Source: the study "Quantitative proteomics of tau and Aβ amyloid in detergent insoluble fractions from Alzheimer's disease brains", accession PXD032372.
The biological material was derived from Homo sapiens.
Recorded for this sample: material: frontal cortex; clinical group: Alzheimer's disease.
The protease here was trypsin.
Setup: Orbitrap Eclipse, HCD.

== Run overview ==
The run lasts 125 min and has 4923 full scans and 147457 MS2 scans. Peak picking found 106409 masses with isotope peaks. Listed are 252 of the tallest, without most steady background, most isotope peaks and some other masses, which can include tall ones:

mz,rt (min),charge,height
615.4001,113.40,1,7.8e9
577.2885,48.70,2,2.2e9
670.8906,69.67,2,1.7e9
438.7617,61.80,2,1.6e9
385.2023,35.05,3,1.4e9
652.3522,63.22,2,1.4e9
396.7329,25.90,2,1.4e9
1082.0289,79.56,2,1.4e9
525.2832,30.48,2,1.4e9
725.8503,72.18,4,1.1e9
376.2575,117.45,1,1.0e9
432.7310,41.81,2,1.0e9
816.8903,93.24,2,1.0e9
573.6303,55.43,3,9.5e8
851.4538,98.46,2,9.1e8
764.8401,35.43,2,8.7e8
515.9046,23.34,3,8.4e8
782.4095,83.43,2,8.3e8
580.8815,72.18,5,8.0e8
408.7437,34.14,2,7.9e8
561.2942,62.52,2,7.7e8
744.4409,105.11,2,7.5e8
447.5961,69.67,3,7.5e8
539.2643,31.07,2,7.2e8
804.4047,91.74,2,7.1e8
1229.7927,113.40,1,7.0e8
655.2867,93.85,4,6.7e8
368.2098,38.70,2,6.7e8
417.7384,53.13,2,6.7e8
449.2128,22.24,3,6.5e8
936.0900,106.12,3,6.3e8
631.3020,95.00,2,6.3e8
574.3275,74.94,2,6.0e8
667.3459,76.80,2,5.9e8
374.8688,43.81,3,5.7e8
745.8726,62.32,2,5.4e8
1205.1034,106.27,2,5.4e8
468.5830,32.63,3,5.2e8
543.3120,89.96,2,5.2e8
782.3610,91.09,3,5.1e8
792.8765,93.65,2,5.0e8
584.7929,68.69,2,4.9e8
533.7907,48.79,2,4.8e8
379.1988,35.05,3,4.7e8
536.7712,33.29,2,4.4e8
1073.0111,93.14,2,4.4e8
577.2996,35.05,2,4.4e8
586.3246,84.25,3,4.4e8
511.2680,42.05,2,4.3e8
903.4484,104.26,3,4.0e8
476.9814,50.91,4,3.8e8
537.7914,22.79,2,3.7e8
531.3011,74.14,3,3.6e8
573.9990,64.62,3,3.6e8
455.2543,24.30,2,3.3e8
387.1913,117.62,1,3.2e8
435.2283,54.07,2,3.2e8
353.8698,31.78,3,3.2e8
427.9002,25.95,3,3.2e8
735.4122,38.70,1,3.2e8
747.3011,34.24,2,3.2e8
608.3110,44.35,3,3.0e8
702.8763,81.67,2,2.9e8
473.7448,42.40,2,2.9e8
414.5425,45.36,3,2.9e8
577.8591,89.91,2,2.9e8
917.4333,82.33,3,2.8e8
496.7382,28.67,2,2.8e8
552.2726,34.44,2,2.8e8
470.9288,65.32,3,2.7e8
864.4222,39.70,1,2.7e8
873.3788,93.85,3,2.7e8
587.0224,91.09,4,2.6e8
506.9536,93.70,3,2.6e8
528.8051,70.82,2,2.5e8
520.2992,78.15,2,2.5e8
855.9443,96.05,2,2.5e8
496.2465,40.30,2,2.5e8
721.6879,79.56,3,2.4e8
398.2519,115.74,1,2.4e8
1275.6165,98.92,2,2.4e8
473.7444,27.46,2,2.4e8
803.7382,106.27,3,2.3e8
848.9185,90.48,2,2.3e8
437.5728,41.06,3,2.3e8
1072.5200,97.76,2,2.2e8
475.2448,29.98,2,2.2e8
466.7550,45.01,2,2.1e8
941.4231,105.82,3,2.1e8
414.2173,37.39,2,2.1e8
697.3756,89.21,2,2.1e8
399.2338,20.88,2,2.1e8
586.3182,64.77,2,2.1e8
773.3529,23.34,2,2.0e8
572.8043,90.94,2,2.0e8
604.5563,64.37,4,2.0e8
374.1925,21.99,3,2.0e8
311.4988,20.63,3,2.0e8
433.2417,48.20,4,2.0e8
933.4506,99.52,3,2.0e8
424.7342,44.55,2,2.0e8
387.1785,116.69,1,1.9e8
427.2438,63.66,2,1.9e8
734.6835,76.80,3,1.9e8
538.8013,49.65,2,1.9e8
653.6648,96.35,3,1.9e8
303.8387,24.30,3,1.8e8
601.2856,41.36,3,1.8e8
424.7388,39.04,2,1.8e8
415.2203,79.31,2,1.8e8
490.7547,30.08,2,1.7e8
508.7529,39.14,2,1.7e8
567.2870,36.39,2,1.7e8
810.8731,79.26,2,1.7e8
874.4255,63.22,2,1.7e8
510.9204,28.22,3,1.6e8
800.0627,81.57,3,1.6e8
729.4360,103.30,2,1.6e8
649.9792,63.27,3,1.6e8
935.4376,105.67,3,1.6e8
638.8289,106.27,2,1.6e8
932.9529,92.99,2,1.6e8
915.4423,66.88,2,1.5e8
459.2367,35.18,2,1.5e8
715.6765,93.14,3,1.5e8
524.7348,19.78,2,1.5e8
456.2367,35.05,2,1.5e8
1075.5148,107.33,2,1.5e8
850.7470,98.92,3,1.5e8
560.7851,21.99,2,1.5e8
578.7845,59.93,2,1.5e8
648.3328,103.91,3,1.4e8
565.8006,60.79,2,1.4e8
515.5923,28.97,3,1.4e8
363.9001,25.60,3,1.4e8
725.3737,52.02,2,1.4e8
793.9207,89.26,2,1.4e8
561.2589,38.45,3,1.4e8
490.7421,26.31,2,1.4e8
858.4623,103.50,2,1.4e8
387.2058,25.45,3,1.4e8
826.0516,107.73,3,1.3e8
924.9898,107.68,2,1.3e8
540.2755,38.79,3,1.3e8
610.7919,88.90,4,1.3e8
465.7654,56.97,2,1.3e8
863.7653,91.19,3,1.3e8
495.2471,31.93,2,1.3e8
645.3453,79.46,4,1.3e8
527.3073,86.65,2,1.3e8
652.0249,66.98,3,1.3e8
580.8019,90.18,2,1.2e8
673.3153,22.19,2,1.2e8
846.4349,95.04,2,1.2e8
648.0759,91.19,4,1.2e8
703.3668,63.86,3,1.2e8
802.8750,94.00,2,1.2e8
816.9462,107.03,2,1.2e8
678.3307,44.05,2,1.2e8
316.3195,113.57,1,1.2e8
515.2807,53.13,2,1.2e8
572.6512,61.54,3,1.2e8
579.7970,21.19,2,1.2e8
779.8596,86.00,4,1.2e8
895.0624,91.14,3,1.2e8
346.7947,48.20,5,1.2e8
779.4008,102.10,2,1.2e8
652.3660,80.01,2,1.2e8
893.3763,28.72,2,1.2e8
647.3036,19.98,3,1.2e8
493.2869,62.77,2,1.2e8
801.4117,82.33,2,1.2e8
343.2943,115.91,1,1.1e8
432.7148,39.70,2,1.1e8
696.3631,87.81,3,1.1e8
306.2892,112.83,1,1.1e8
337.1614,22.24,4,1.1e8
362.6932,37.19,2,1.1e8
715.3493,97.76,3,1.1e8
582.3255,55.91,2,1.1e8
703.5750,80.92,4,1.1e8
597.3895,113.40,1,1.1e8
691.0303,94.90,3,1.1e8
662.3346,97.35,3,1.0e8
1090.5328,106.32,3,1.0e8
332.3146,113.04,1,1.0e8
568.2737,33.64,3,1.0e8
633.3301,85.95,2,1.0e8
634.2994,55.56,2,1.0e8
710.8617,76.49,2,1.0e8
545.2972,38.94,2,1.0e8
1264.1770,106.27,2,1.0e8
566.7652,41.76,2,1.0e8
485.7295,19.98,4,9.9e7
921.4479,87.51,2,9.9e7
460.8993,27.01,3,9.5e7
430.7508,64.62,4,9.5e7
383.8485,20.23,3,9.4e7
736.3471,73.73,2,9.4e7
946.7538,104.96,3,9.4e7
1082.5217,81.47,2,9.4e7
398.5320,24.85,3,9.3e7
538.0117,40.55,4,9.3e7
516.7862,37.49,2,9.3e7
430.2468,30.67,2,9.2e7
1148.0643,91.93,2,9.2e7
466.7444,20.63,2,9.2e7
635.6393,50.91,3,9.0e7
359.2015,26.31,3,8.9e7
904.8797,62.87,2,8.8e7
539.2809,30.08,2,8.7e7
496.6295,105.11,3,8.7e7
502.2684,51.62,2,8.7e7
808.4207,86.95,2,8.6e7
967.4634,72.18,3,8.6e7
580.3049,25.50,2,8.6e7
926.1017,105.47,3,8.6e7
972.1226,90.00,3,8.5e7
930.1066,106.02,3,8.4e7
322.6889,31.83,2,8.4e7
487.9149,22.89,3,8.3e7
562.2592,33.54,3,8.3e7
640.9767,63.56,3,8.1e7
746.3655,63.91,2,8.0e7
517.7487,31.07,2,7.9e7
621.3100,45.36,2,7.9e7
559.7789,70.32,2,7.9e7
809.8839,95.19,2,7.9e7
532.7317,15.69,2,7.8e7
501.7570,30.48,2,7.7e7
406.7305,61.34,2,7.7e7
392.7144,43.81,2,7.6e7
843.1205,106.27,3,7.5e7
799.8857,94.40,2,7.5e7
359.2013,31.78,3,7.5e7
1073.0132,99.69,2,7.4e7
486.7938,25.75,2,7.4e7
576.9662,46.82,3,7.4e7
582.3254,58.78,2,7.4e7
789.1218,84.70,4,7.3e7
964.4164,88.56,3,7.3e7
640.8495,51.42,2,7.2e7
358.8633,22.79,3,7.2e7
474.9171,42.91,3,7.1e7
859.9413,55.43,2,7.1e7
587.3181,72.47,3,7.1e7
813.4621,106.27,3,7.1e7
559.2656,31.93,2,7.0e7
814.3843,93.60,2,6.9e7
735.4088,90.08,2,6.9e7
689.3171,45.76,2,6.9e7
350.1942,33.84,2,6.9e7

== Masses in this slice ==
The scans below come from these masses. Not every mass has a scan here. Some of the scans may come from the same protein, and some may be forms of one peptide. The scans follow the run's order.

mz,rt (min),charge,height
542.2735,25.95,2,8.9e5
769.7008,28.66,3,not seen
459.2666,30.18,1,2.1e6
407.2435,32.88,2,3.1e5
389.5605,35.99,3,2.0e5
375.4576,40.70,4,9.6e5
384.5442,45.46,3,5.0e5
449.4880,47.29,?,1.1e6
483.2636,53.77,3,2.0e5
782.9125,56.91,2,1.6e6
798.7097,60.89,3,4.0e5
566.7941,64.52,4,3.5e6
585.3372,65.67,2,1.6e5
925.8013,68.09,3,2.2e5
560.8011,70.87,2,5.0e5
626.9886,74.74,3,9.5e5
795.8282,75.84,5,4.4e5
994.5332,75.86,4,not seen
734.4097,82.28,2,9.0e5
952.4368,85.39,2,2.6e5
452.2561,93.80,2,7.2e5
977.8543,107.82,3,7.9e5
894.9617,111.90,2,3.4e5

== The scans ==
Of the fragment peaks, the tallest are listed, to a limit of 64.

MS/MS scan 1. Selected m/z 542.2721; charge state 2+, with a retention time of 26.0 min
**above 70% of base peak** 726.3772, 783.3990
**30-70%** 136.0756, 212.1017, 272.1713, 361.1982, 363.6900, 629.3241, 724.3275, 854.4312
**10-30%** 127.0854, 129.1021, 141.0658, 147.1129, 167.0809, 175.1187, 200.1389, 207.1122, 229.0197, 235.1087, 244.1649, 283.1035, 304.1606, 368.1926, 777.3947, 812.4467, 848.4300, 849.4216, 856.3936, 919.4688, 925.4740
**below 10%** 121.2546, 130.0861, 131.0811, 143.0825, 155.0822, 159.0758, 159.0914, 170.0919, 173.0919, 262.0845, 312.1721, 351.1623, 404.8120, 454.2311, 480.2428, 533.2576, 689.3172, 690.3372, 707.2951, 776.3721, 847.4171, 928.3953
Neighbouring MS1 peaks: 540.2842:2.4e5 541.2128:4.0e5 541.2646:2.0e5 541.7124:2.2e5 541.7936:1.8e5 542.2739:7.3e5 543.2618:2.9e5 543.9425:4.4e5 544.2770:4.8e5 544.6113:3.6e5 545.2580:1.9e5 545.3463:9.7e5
Assignment: GTAAGPPVEER
Confidence: firm
From: Isoform 3 of Diacylglycerol kinase zeta (DGKZ, Q13574-3)
Fragment annotation:
int. GP-CO: 127.0854
a2+: 131.0811
b2-H2O+: 141.0658
int. AA: 143.0825
int. GP: 155.0822
b2+: 159.0758
int. TA: 173.0919
y1+: 175.1187
b3-H2O+: 212.1017
y2+: 304.1606
y6++: 363.6900
y9-H2O++: 454.2311
y5+: 629.3241
y6+: 726.3772
y7+: 783.3990
y8+: 854.4312
y9+: 925.4740

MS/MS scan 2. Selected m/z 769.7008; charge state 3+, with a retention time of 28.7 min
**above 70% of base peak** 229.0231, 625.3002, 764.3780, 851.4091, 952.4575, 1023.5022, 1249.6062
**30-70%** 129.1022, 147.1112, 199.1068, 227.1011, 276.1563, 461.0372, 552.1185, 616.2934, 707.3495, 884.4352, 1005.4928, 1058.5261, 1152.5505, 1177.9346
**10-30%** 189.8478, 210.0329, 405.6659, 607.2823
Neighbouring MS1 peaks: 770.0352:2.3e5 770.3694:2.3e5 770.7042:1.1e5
Assignment: NEKPTQSVSSPEATSGSTGSVEK
Confidence: good
From: Histone-lysine N-methyltransferase NSD3 (NSD3, Q9BZ95)
Fragment annotation:
y1-H2O+: 129.1022
y1+: 147.1112
int. PT: 199.1068
int. PE: 227.1011
y2+: 276.1563
y13-H2O++: 616.2934
y13++: 625.3002
y7+: 707.3495
y8+: 764.3780
y9+: 851.4091
b8+: 884.4352
y10+: 952.4575
y11-H2O+: 1005.4928
y11+: 1023.5022
b10+: 1058.5261
y12+: 1152.5505
y13+: 1249.6062

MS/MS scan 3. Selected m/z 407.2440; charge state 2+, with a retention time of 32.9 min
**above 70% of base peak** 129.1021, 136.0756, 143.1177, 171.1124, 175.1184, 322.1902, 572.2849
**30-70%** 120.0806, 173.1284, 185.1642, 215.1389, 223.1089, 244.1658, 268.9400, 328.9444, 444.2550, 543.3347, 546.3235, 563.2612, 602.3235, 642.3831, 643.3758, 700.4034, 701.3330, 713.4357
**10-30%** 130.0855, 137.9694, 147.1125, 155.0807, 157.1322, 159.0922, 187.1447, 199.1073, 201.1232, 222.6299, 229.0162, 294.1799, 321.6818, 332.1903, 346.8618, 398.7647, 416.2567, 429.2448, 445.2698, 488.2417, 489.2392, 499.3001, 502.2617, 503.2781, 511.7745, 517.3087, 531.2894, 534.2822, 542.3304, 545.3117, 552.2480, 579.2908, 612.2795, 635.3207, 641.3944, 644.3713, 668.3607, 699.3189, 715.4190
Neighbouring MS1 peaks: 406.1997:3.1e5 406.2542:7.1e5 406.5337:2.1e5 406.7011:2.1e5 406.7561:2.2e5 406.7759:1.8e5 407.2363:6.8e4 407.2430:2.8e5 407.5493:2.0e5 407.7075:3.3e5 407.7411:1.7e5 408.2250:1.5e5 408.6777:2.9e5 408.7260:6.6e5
Assignment: LGPTLQGK
Confidence: firm
From: Glycogen debranching enzyme (AGL, P35573)
Fragment annotation:
y1-H2O+: 129.1021
y1-NH3+: 130.0855
a2+: 143.1177
y1+: 147.1125
b2+: 171.1124
y6++: 322.1902
y3+: 332.1903
y4+: 445.2698
y5+: 546.3235
y6+: 643.3758
y7+: 700.4034

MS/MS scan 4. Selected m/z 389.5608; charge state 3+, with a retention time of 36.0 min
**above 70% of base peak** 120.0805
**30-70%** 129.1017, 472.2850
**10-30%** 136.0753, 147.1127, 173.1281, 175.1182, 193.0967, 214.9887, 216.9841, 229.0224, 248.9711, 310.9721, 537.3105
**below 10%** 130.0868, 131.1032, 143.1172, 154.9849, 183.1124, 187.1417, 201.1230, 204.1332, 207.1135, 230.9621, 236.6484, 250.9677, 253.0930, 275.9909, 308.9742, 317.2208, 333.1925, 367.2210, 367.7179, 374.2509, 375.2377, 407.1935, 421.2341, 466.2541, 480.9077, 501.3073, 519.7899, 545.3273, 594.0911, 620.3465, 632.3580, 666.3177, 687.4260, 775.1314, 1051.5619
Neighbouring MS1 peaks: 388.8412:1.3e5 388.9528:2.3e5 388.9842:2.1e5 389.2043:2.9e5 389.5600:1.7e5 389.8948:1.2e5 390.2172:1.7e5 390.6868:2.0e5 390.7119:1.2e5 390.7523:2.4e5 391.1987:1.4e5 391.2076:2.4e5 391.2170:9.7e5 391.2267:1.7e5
Assignment: KGFFSKPSLR
Confidence: firm
From: Vacuolar protein sorting-associated protein 52 homolog (VPS52, Q8N1B4)
Fragment annotation:
F immonium: 120.0805
y1+: 175.1182
y4++: 236.6484
b3+: 333.1925
y3+: 375.2377
y4+: 472.2850
y9++: 519.7899
y6+: 687.4260

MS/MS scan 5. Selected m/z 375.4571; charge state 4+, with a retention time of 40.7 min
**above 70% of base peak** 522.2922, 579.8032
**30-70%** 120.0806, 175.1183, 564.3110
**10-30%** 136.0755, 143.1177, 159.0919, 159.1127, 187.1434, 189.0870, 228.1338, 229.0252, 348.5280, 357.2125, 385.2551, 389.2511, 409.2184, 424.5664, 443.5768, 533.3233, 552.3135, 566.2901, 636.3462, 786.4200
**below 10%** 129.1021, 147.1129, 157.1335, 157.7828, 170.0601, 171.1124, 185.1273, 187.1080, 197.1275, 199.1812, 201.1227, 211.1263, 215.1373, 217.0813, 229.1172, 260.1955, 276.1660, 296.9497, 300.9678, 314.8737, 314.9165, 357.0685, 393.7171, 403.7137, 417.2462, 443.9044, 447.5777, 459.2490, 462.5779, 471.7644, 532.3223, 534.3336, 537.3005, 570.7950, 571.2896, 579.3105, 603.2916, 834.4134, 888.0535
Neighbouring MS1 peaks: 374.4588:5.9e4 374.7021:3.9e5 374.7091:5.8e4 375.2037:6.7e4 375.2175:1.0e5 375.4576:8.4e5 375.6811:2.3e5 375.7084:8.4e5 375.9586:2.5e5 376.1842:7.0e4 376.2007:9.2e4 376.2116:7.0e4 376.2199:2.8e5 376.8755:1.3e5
Assignment: LGGLDTRPHYITR
Confidence: firm
From: Vacuolar protein sorting-associated protein 52 homolog (VPS52, Q8N1B4)
Fragment annotation:
Y immonium: 136.0755
a2+: 143.1177
b2+: 171.1124
y1+: 175.1183
int. IT-CO: 187.1434
int. DT-CO: 189.0870
int. IT-H2O: 197.1275
int. LD-CO: 201.1227
int. IT: 215.1373
int. DT: 217.0813
b3+: 228.1338
int. LD: 229.1172
y2+: 276.1660
y8+++: 348.5280
y3+: 389.2511
y6++: 393.7171
y10+++: 424.5664
y11+++: 443.5768
y12+++: 462.5779
y7++: 471.7644
y8++: 522.2922
y4+: 552.3135
y9-H2O++: 570.7950
y9-NH3++: 571.2896
y9++: 579.8032
y10++: 636.3462
y6+: 786.4200

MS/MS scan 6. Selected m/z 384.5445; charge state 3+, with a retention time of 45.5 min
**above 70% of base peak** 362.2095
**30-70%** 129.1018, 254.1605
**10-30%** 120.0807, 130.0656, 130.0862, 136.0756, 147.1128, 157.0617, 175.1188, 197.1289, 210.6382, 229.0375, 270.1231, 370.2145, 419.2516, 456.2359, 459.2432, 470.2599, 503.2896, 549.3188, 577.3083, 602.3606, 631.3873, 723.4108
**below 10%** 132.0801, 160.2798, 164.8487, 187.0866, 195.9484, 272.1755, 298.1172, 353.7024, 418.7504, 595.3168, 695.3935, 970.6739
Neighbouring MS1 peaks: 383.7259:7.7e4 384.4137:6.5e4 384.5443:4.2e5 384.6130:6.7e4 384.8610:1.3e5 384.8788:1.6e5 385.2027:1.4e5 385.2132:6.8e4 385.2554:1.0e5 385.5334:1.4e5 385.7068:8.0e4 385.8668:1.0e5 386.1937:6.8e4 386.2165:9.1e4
Assignment: EWIPRPPEK
Confidence: good
From: Platelet-activating factor acetylhydrolase IB subunit beta (PAFAH1B1, P43034)
Fragment annotation:
y1-H2O+: 129.1018
y2-NH3++: 130.0656
y1-NH3+: 130.0862
y1+: 147.1128
b2-H2O+: 298.1172
y6++: 362.2095
y7++: 418.7504
y4+: 470.2599
int. PRPPE: 577.3083
y6+: 723.4108

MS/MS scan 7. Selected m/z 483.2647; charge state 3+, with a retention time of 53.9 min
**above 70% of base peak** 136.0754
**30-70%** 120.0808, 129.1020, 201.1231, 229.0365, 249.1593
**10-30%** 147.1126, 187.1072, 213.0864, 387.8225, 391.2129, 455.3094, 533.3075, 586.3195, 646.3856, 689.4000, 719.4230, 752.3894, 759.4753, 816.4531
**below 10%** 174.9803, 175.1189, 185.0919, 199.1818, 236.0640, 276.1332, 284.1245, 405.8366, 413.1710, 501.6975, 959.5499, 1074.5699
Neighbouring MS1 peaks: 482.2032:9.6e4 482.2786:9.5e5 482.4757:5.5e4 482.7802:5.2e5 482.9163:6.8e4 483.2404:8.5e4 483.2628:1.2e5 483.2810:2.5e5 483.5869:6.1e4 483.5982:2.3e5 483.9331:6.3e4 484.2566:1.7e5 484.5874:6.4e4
Assignment: LYPDAEIIKTER
Confidence: firm
From: Histone-lysine N-methyltransferase NSD3 (NSD3, Q9BZ95)
Fragment annotation:
Y immonium: 136.0754
y1+: 175.1189
a2+: 249.1593
int. PDA: 284.1245
y10+++: 391.2129
y4+: 533.3075
y10++: 586.3195
y5+: 646.3856
y6+: 759.4753
y8+: 959.5499
y9+: 1074.5699

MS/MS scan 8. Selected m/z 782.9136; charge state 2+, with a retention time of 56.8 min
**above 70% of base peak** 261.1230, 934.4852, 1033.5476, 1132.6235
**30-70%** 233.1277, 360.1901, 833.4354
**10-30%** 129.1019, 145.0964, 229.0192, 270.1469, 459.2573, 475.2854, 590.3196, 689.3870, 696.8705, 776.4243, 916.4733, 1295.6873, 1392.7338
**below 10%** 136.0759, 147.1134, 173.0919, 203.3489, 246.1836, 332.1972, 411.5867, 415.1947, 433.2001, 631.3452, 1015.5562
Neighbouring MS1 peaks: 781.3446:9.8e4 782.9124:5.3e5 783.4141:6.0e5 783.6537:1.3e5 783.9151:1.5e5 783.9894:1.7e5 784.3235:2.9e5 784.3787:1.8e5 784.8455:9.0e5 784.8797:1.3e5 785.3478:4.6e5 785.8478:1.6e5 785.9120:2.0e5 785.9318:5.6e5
Assignment: TAPYVVTGSVDQTVK
Confidence: firm
From: Platelet-activating factor acetylhydrolase IB subunit beta (PAFAH1B1, P43034)
Fragment annotation:
y1-H2O+: 129.1019
Y immonium: 136.0759
a2+: 145.0964
y1+: 147.1134
b2+: 173.0919
int. PY-CO: 233.1277
y2+: 246.1836
int. PY: 261.1230
b3+: 270.1469
int. PYV: 360.1901
b4-H2O+: 415.1947
b4+: 433.2001
int. PYVV: 459.2573
y4+: 475.2854
y5+: 590.3196
b6+: 631.3452
y6+: 689.3870
y13++: 696.8705
y7+: 776.4243
y8+: 833.4354
y9-H2O+: 916.4733
y9+: 934.4852
y10-H2O+: 1015.5562
y10+: 1033.5476
y11+: 1132.6235
y12+: 1295.6873
y13+: 1392.7338

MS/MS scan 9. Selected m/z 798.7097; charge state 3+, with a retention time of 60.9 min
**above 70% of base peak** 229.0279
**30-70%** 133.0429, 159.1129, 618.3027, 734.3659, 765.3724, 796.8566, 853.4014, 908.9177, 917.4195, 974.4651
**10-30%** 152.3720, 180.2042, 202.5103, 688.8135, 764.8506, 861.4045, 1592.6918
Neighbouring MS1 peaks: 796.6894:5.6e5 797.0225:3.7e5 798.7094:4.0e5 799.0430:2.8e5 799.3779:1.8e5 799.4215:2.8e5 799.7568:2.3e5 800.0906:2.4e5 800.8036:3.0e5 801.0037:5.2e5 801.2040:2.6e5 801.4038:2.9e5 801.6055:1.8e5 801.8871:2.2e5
Assignment: SVC[+57.0215]TLQITDTTGSHQFPAM[+15.9949]QR
Confidence: good
From: GTP-binding protein Di-Ras1 (DIRAS1, O95057)
Fragment annotation:
C(cam) immonium: 133.0429
a2+: 159.1129
y5+: 618.3027
y12++: 688.8135
y6+: 765.3724
y14++: 796.8566
y15++: 853.4014
y16-NH3++: 908.9177
y16++: 917.4195
y14+: 1592.6918

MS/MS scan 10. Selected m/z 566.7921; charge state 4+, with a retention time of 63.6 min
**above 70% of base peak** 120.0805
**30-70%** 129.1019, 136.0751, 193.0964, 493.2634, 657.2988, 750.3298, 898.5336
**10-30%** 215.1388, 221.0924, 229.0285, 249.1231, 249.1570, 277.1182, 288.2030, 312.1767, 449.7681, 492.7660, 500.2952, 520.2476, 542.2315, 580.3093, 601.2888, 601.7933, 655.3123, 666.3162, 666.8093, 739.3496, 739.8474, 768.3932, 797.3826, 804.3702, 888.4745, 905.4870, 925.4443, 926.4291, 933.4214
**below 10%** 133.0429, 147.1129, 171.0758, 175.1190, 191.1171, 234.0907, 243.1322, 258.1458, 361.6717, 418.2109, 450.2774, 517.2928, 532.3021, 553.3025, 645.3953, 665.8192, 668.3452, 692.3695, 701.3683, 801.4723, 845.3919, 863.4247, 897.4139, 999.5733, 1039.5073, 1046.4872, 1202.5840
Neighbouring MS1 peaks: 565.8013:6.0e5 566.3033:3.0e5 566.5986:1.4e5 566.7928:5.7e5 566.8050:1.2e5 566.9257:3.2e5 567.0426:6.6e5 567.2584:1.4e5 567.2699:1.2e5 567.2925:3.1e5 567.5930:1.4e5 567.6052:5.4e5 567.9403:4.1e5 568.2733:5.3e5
Assignment: TEKEDFIELC[+57.0215]TPGVIKQEK
Confidence: firm
From: Glucocorticoid receptor (NR3C1, P04150)
Fragment annotation:
F immonium: 120.0805
y1-H2O+: 129.1019
C(cam) immonium: 133.0429
y1+: 147.1129
y2-H2O+: 258.1458
y8++: 449.7681
y9++: 500.2952
y4+: 532.3021
y10++: 580.3093
y5+: 645.3953
y12-H2O++: 692.3695
y12++: 701.3683
b6+: 750.3298
y7+: 801.4723
b7-H2O+: 845.3919
b7+: 863.4247
y8+: 898.5336
y9+: 999.5733

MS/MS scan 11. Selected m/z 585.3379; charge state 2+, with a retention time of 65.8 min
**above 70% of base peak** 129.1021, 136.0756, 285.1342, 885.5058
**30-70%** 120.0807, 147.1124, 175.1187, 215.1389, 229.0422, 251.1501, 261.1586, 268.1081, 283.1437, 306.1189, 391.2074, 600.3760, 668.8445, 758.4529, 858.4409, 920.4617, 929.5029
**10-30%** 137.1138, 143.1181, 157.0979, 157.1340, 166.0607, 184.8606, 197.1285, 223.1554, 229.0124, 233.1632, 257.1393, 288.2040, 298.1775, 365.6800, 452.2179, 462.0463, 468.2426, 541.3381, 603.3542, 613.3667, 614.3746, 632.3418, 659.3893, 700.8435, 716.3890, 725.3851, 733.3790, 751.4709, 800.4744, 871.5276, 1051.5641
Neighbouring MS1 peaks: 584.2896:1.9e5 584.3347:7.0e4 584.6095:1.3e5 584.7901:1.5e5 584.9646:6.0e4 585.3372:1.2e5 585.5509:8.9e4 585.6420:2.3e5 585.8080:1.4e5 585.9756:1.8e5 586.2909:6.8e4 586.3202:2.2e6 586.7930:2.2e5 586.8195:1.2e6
Assignment: none found

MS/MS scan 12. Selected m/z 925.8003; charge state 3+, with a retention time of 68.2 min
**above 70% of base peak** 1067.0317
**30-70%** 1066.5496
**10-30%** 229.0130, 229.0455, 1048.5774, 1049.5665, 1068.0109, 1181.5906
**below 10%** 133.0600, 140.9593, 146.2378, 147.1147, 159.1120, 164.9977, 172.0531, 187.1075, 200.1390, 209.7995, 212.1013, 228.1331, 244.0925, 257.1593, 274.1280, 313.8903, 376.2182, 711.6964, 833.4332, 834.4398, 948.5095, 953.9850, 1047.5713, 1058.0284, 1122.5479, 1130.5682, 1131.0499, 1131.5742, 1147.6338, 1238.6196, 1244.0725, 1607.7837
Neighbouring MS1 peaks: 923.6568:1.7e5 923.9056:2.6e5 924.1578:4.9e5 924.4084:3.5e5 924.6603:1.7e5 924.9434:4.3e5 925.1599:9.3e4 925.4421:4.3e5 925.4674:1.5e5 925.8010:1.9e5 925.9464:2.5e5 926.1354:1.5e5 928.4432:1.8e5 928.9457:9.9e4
Assignment: SVLNTQPEQTN[+0.9840]AGEVASSLSSTEIRR
Confidence: tentative
Not ruled out: SVLNTQPEQ[+0.9840]TNAGEVASSLSSTEIRR - speculative
The doubt is over which residue is modified.
From: Histone-lysine N-methyltransferase NSD3 (NSD3, Q9BZ95), if the peptide is right
Fragment annotation, assuming the first:
a2+: 159.1120
b2+: 187.1075
int. N[+0.9840]AG: 244.0925
y18++: 953.9850
y9+: 1048.5774
y20-H2O++: 1058.0284
y20++: 1067.0317
y21-NH3++: 1122.5479
y21++: 1131.0499
y22++: 1181.5906
y23++: 1238.6196

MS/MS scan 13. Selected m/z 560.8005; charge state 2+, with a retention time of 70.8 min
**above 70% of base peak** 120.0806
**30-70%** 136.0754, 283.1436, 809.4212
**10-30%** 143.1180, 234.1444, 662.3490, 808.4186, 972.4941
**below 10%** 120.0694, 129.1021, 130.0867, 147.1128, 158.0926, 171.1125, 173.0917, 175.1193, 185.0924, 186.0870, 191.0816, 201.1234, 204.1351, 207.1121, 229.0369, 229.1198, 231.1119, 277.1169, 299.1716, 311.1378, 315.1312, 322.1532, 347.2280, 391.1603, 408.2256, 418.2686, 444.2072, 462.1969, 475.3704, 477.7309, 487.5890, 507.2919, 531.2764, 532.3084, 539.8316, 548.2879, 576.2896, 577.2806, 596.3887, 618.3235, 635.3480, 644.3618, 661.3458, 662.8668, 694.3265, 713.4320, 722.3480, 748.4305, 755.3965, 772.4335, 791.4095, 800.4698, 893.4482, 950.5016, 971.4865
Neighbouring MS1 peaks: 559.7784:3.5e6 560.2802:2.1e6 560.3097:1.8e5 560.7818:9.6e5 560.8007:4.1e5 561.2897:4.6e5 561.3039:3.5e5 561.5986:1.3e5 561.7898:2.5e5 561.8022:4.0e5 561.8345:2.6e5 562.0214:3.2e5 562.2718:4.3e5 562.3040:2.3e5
Assignment: GLSDLQVGFGK
Confidence: firm
From: Histone-lysine N-methyltransferase NSD3 (NSD3, Q9BZ95)
Fragment annotation:
F immonium: 120.0806
y1-H2O+: 129.1021
y1-NH3+: 130.0867
a2+: 143.1180
y1+: 147.1128
b2+: 171.1125
y2+: 204.1351
y4+: 408.2256
int. SDLQ: 444.2072
y5+: 507.2919
y6-NH3+: 618.3235
y6+: 635.3480
y7+: 748.4305
y9+: 950.5016
Likely co-fragmented peptide: FYFENALSK (2+), giving y2+ 234.1444, b2+ 311.1378, y3+ 347.2280, y4+ 418.2686, y5+ 532.3084, y7+ 808.4186, y8+ 971.4865

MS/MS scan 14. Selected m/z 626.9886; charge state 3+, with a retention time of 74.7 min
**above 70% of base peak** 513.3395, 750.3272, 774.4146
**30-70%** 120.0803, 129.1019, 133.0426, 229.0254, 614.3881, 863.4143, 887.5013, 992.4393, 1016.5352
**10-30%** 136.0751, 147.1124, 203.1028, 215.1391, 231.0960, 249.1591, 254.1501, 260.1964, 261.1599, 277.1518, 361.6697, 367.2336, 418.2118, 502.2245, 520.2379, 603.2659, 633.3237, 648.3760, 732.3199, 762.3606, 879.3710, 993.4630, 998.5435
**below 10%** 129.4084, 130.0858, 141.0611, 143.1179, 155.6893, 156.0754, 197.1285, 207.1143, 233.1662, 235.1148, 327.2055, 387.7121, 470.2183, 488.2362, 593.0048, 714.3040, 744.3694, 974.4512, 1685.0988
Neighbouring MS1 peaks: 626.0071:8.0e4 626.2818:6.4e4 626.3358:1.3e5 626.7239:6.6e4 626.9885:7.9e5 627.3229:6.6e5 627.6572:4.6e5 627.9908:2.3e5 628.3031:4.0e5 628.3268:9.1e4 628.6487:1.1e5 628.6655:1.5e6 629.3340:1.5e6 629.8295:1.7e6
Relative to scan 10, the neutral mass is about 385.20 Da lighter. Recurring here: that scan's b6+, b7+ and y1+. Shifted by that mass, divided by the ion's charge: that scan's y5+ to 260.1964 (y2+ here), y8+ to 513.3395 (y5+ here), y9+ to 614.3881 (y6+ here), y10++ to 387.7121 (y7++ here).
Assignment: TEKEDFIELC[+57.0215]TPGVIK
Confidence: firm
From: Glucocorticoid receptor (NR3C1, P04150)
Fragment annotation:
F immonium: 120.0803
y1-H2O+: 129.1019
y1-NH3+: 130.0858
C(cam) immonium: 133.0426
y1+: 147.1124
a2+: 203.1028
b2+: 231.0960
int. FI-CO: 233.1662
int. PGV: 254.1501
y2+: 260.1964
int. FI: 261.1599
int. PGVI: 367.2336
y7++: 387.7121
b4-H2O+: 470.2183
b4+: 488.2362
y5+: 513.3395
int. KEDF: 520.2379
b5+: 603.2659
y6+: 614.3881
b6-H2O+: 732.3199
b6+: 750.3272
y7+: 774.4146
b7+: 863.4143
y8+: 887.5013
b8-H2O+: 974.4512
b8+: 992.4393
y9-H2O+: 998.5435
y9+: 1016.5352

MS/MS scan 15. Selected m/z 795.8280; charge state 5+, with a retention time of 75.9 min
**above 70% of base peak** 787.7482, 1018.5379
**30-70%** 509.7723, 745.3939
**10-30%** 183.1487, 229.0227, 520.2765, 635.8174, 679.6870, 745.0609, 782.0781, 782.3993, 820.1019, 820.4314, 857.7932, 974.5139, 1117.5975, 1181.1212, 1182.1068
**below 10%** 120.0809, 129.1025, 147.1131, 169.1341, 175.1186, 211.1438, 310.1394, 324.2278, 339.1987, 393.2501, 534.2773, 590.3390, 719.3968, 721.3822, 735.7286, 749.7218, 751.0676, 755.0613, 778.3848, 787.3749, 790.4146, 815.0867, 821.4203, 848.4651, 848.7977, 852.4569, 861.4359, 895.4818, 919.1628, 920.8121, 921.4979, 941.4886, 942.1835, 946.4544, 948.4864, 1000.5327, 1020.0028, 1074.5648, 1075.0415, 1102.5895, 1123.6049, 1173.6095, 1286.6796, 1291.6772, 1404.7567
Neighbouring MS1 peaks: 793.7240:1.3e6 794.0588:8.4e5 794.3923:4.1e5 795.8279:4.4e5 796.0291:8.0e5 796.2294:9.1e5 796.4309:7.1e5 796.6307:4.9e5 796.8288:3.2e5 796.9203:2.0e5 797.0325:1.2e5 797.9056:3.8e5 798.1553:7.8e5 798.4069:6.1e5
Assignment: VDTVSEKPREEPVLKEEAPVQPILSSVPTTEVSTGVK
Confidence: good
From: Histone-lysine N-methyltransferase NSD3 (NSD3, Q9BZ95)
Fragment annotation:
y1-H2O+: 129.1025
y1+: 147.1131
int. PI-CO: 183.1487
int. PI: 211.1438
int. PIL: 324.2278
y10++: 509.7723
b11++: 635.8174
b18+++: 679.6870
y7+: 719.3968
b20+++: 745.0609
b20+++ iso1: 745.3939
b21+++: 787.7482
b14++: 790.4146
b22+++: 820.1019
y8+: 820.4314
b23+++: 857.7932
b24+++: 895.4818
y9+: 921.4979
b17-H2O++: 974.5139
y10-H2O+: 1000.5327
y10+: 1018.5379
y11+: 1117.5975
b21++: 1181.1212
y13+: 1291.6772
y14+: 1404.7567

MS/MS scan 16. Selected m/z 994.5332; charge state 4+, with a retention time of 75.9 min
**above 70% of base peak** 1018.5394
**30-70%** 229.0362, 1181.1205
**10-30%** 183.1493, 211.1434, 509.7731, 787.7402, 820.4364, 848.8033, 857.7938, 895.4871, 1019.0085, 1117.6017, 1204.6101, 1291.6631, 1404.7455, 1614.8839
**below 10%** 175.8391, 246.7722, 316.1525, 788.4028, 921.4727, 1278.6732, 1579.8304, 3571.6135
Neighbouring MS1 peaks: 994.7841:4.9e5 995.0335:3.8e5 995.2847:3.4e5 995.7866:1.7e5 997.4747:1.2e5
Same neutral mass as scan 15, in a different charge state and at about the same time. The peaks in common include scan 15's b23+++, b24+++, y8+, y10+, y10++, y11+, y13+ and y14+.
Assignment: VDTVSEKPREEPVLKEEAPVQPILSSVPTTEVSTGVK
Confidence: good
From: Histone-lysine N-methyltransferase NSD3 (NSD3, Q9BZ95)
Fragment annotation:
int. PI-CO: 183.1493
int. PI: 211.1434
b3+: 316.1525
y10++: 509.7731
b21+++: 787.7402
y8+: 820.4364
b23+++: 857.7938
b24+++: 895.4871
y9+: 921.4727
y10+: 1018.5394
b18++: 1019.0085
y11+: 1117.6017
b21++: 1181.1205
y13+: 1291.6631
y14+: 1404.7455
b14+: 1579.8304
y16+: 1614.8839

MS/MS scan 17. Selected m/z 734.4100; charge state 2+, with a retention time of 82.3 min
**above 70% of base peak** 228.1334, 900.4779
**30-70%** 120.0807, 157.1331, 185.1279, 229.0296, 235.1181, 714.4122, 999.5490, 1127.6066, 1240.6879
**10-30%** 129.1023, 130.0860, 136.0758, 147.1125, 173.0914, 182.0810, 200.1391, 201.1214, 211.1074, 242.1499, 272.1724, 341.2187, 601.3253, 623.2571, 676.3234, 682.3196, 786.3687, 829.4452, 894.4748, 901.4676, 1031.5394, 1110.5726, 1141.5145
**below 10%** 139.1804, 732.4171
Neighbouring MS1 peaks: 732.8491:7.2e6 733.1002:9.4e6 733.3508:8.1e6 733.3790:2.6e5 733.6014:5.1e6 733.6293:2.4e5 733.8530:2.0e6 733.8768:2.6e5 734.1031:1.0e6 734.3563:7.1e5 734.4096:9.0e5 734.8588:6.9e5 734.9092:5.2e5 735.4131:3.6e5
Assignment: VQIQVADLSEIPR
Confidence: firm
From: Histone-lysine N-methyltransferase NSD3 (NSD3, Q9BZ95)
Fragment annotation:
a2+: 200.1391
int. LS: 201.1214
b2-NH3+: 211.1074
b2+: 228.1334
int. QI: 242.1499
y2+: 272.1724
b3+: 341.2187
y5+: 601.3253
y6+: 714.4122
y7+: 829.4452
y8+: 900.4779
y9+: 999.5490
y10-NH3+: 1110.5726
y10+: 1127.6066
y11+: 1240.6879

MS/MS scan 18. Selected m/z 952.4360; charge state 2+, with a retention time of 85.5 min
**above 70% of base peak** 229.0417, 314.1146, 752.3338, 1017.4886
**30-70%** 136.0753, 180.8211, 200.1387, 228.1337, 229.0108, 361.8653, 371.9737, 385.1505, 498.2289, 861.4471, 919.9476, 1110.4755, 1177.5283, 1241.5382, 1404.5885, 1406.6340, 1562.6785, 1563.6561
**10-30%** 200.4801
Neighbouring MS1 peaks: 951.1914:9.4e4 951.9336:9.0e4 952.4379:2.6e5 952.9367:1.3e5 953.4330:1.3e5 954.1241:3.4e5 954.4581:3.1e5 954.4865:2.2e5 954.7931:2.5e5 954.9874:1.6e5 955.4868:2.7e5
Assignment: C[+39.9949]VAALSAAC[+57.0215]PQEAASTASR
Confidence: tentative
From: Cullin-associated NEDD8-dissociated protein 2 (CAND2, O75155), if the peptide is right
Fragment annotation:
b3+: 314.1146
b4+: 385.1505
b5+: 498.2289
y10+: 1017.4886
y11+: 1177.5283
b12+: 1241.5382
y14+: 1406.6340

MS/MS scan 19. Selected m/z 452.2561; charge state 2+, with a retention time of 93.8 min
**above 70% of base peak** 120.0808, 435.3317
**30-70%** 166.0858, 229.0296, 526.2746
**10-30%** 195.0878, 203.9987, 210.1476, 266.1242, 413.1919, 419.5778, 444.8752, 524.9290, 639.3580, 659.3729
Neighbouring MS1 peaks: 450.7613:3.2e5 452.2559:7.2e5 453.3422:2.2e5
Assignment: GHAFILVF
Confidence: firm
From: GTP-binding protein Di-Ras1 (DIRAS1, O95057)
Fragment annotation:
F immonium: 120.0808
y1+: 166.0858
b2+: 195.0878
b3+: 266.1242
b4+: 413.1919
b5+: 526.2746
b6+: 639.3580

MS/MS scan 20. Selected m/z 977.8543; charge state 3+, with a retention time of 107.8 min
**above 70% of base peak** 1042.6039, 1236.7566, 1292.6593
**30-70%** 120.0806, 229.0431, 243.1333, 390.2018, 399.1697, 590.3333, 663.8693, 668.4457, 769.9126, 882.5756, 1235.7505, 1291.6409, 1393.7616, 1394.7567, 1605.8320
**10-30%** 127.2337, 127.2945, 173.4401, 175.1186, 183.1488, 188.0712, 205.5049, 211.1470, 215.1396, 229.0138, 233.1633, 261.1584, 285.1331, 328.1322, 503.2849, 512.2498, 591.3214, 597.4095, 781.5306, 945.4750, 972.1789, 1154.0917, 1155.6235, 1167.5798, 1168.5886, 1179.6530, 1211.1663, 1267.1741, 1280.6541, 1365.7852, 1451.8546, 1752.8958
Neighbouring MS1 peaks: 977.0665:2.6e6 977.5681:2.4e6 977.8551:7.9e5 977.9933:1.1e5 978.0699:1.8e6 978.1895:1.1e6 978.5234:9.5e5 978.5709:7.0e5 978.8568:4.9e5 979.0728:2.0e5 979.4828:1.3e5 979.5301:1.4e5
Assignment: C[+39.9949]IAALISSRPDLLPDFHC[+57.0215]TLAPVLIR
Confidence: good
From: Cullin-associated NEDD8-dissociated protein 2 (CAND2, O75155)
Fragment annotation:
F immonium: 120.0806
y1+: 175.1186
int. TL: 215.1396
int. FH: 285.1331
b3+: 328.1322
b4+: 399.1697
b5+: 512.2498
y10++: 590.3333
y5+: 597.4095
y11++: 663.8693
y6+: 668.4457
y13++: 769.9126
y7+: 781.5306
y8+: 882.5756
b17++: 945.4750
parent-NH3+++: 972.1789
y9+: 1042.6039
b11+: 1167.5798
b11+ iso1: 1168.5886
y10+: 1179.6530
b12+: 1280.6541
b13+: 1393.7616
y25++: 1394.7567
b15+: 1605.8320
b16+: 1752.8958

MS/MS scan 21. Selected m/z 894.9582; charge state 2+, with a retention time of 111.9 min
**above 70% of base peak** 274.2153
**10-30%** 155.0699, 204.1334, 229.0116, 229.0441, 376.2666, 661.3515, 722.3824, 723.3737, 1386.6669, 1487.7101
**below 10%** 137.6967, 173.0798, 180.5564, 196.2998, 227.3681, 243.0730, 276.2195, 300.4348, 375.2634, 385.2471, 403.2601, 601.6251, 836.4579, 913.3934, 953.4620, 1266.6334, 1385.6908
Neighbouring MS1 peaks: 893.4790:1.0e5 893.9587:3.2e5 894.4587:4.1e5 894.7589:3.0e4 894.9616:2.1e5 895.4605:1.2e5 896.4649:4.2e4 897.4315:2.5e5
Assignment: unidentified

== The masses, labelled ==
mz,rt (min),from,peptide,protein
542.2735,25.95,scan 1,GTAAGPPVEER,DGKZ
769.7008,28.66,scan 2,NEKPTQSVSSPEATSGSTGSVEK,NSD3
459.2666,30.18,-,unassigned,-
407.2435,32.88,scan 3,LGPTLQGK,AGL
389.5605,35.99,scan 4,KGFFSKPSLR,VPS52
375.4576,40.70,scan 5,LGGLDTRPHYITR,VPS52
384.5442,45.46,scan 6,EWIPRPPEK,PAFAH1B1
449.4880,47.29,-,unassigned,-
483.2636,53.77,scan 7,LYPDAEIIKTER,NSD3
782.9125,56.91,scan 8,TAPYVVTGSVDQTVK,PAFAH1B1
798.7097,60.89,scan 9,SVC[+57.0215]TLQITDTTGSHQFPAM[+15.9949]QR,DIRAS1
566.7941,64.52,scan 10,TEKEDFIELC[+57.0215]TPGVIKQEK,NR3C1
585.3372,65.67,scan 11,unassigned,-
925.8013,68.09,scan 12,SVLNTQPEQTN[+0.9840]AGEVASSLSSTEIRR (uncertain),"NSD3, if the peptide is right"
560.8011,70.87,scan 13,GLSDLQVGFGK,NSD3
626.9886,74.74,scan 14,TEKEDFIELC[+57.0215]TPGVIK,NR3C1
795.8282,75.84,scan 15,VDTVSEKPREEPVLKEEAPVQPILSSVPTTEVSTGVK,NSD3
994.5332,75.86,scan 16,VDTVSEKPREEPVLKEEAPVQPILSSVPTTEVSTGVK,NSD3
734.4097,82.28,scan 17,VQIQVADLSEIPR,NSD3
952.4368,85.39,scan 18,C[+39.9949]VAALSAAC[+57.0215]PQEAASTASR (only a guess),"CAND2, if the peptide is right"
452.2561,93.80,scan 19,GHAFILVF,DIRAS1
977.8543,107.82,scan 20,C[+39.9949]IAALISSRPDLLPDFHC[+57.0215]TLAPVLIR,CAND2
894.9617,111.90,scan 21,unassigned,-

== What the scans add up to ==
- Scans 2, 7, 13, 15, 16 and 17: 5 peptides of Histone-lysine N-methyltransferase NSD3 (NSD3, Q9BZ95). These scans cover residues 231-267, 552-574, 657-667, 1085-1097 and 1143-1154 of its 1437 residues. Scan 12 may belong here too.
- Scans 4 and 5: 2 peptides of Vacuolar protein sorting-associated protein 52 homolog (VPS52, Q8N1B4). These scans cover residues 330-339 and 499-511 of its 723 residues.
- Scans 6 and 8: 2 peptides of Platelet-activating factor acetylhydrolase IB subunit beta (PAFAH1B1, P43034). These scans cover residues 93-101 and 391-405 of its 410 residues.
- Scans 9 and 19: 2 peptides of GTP-binding protein Di-Ras1 (DIRAS1, O95057). These scans cover residues 53-73 and 79-86 of its 198 residues.
- Scans 10 and 14: 2 peptides of Glucocorticoid receptor (NR3C1, P04150). These scans cover residues 278-296 of its 777 residues.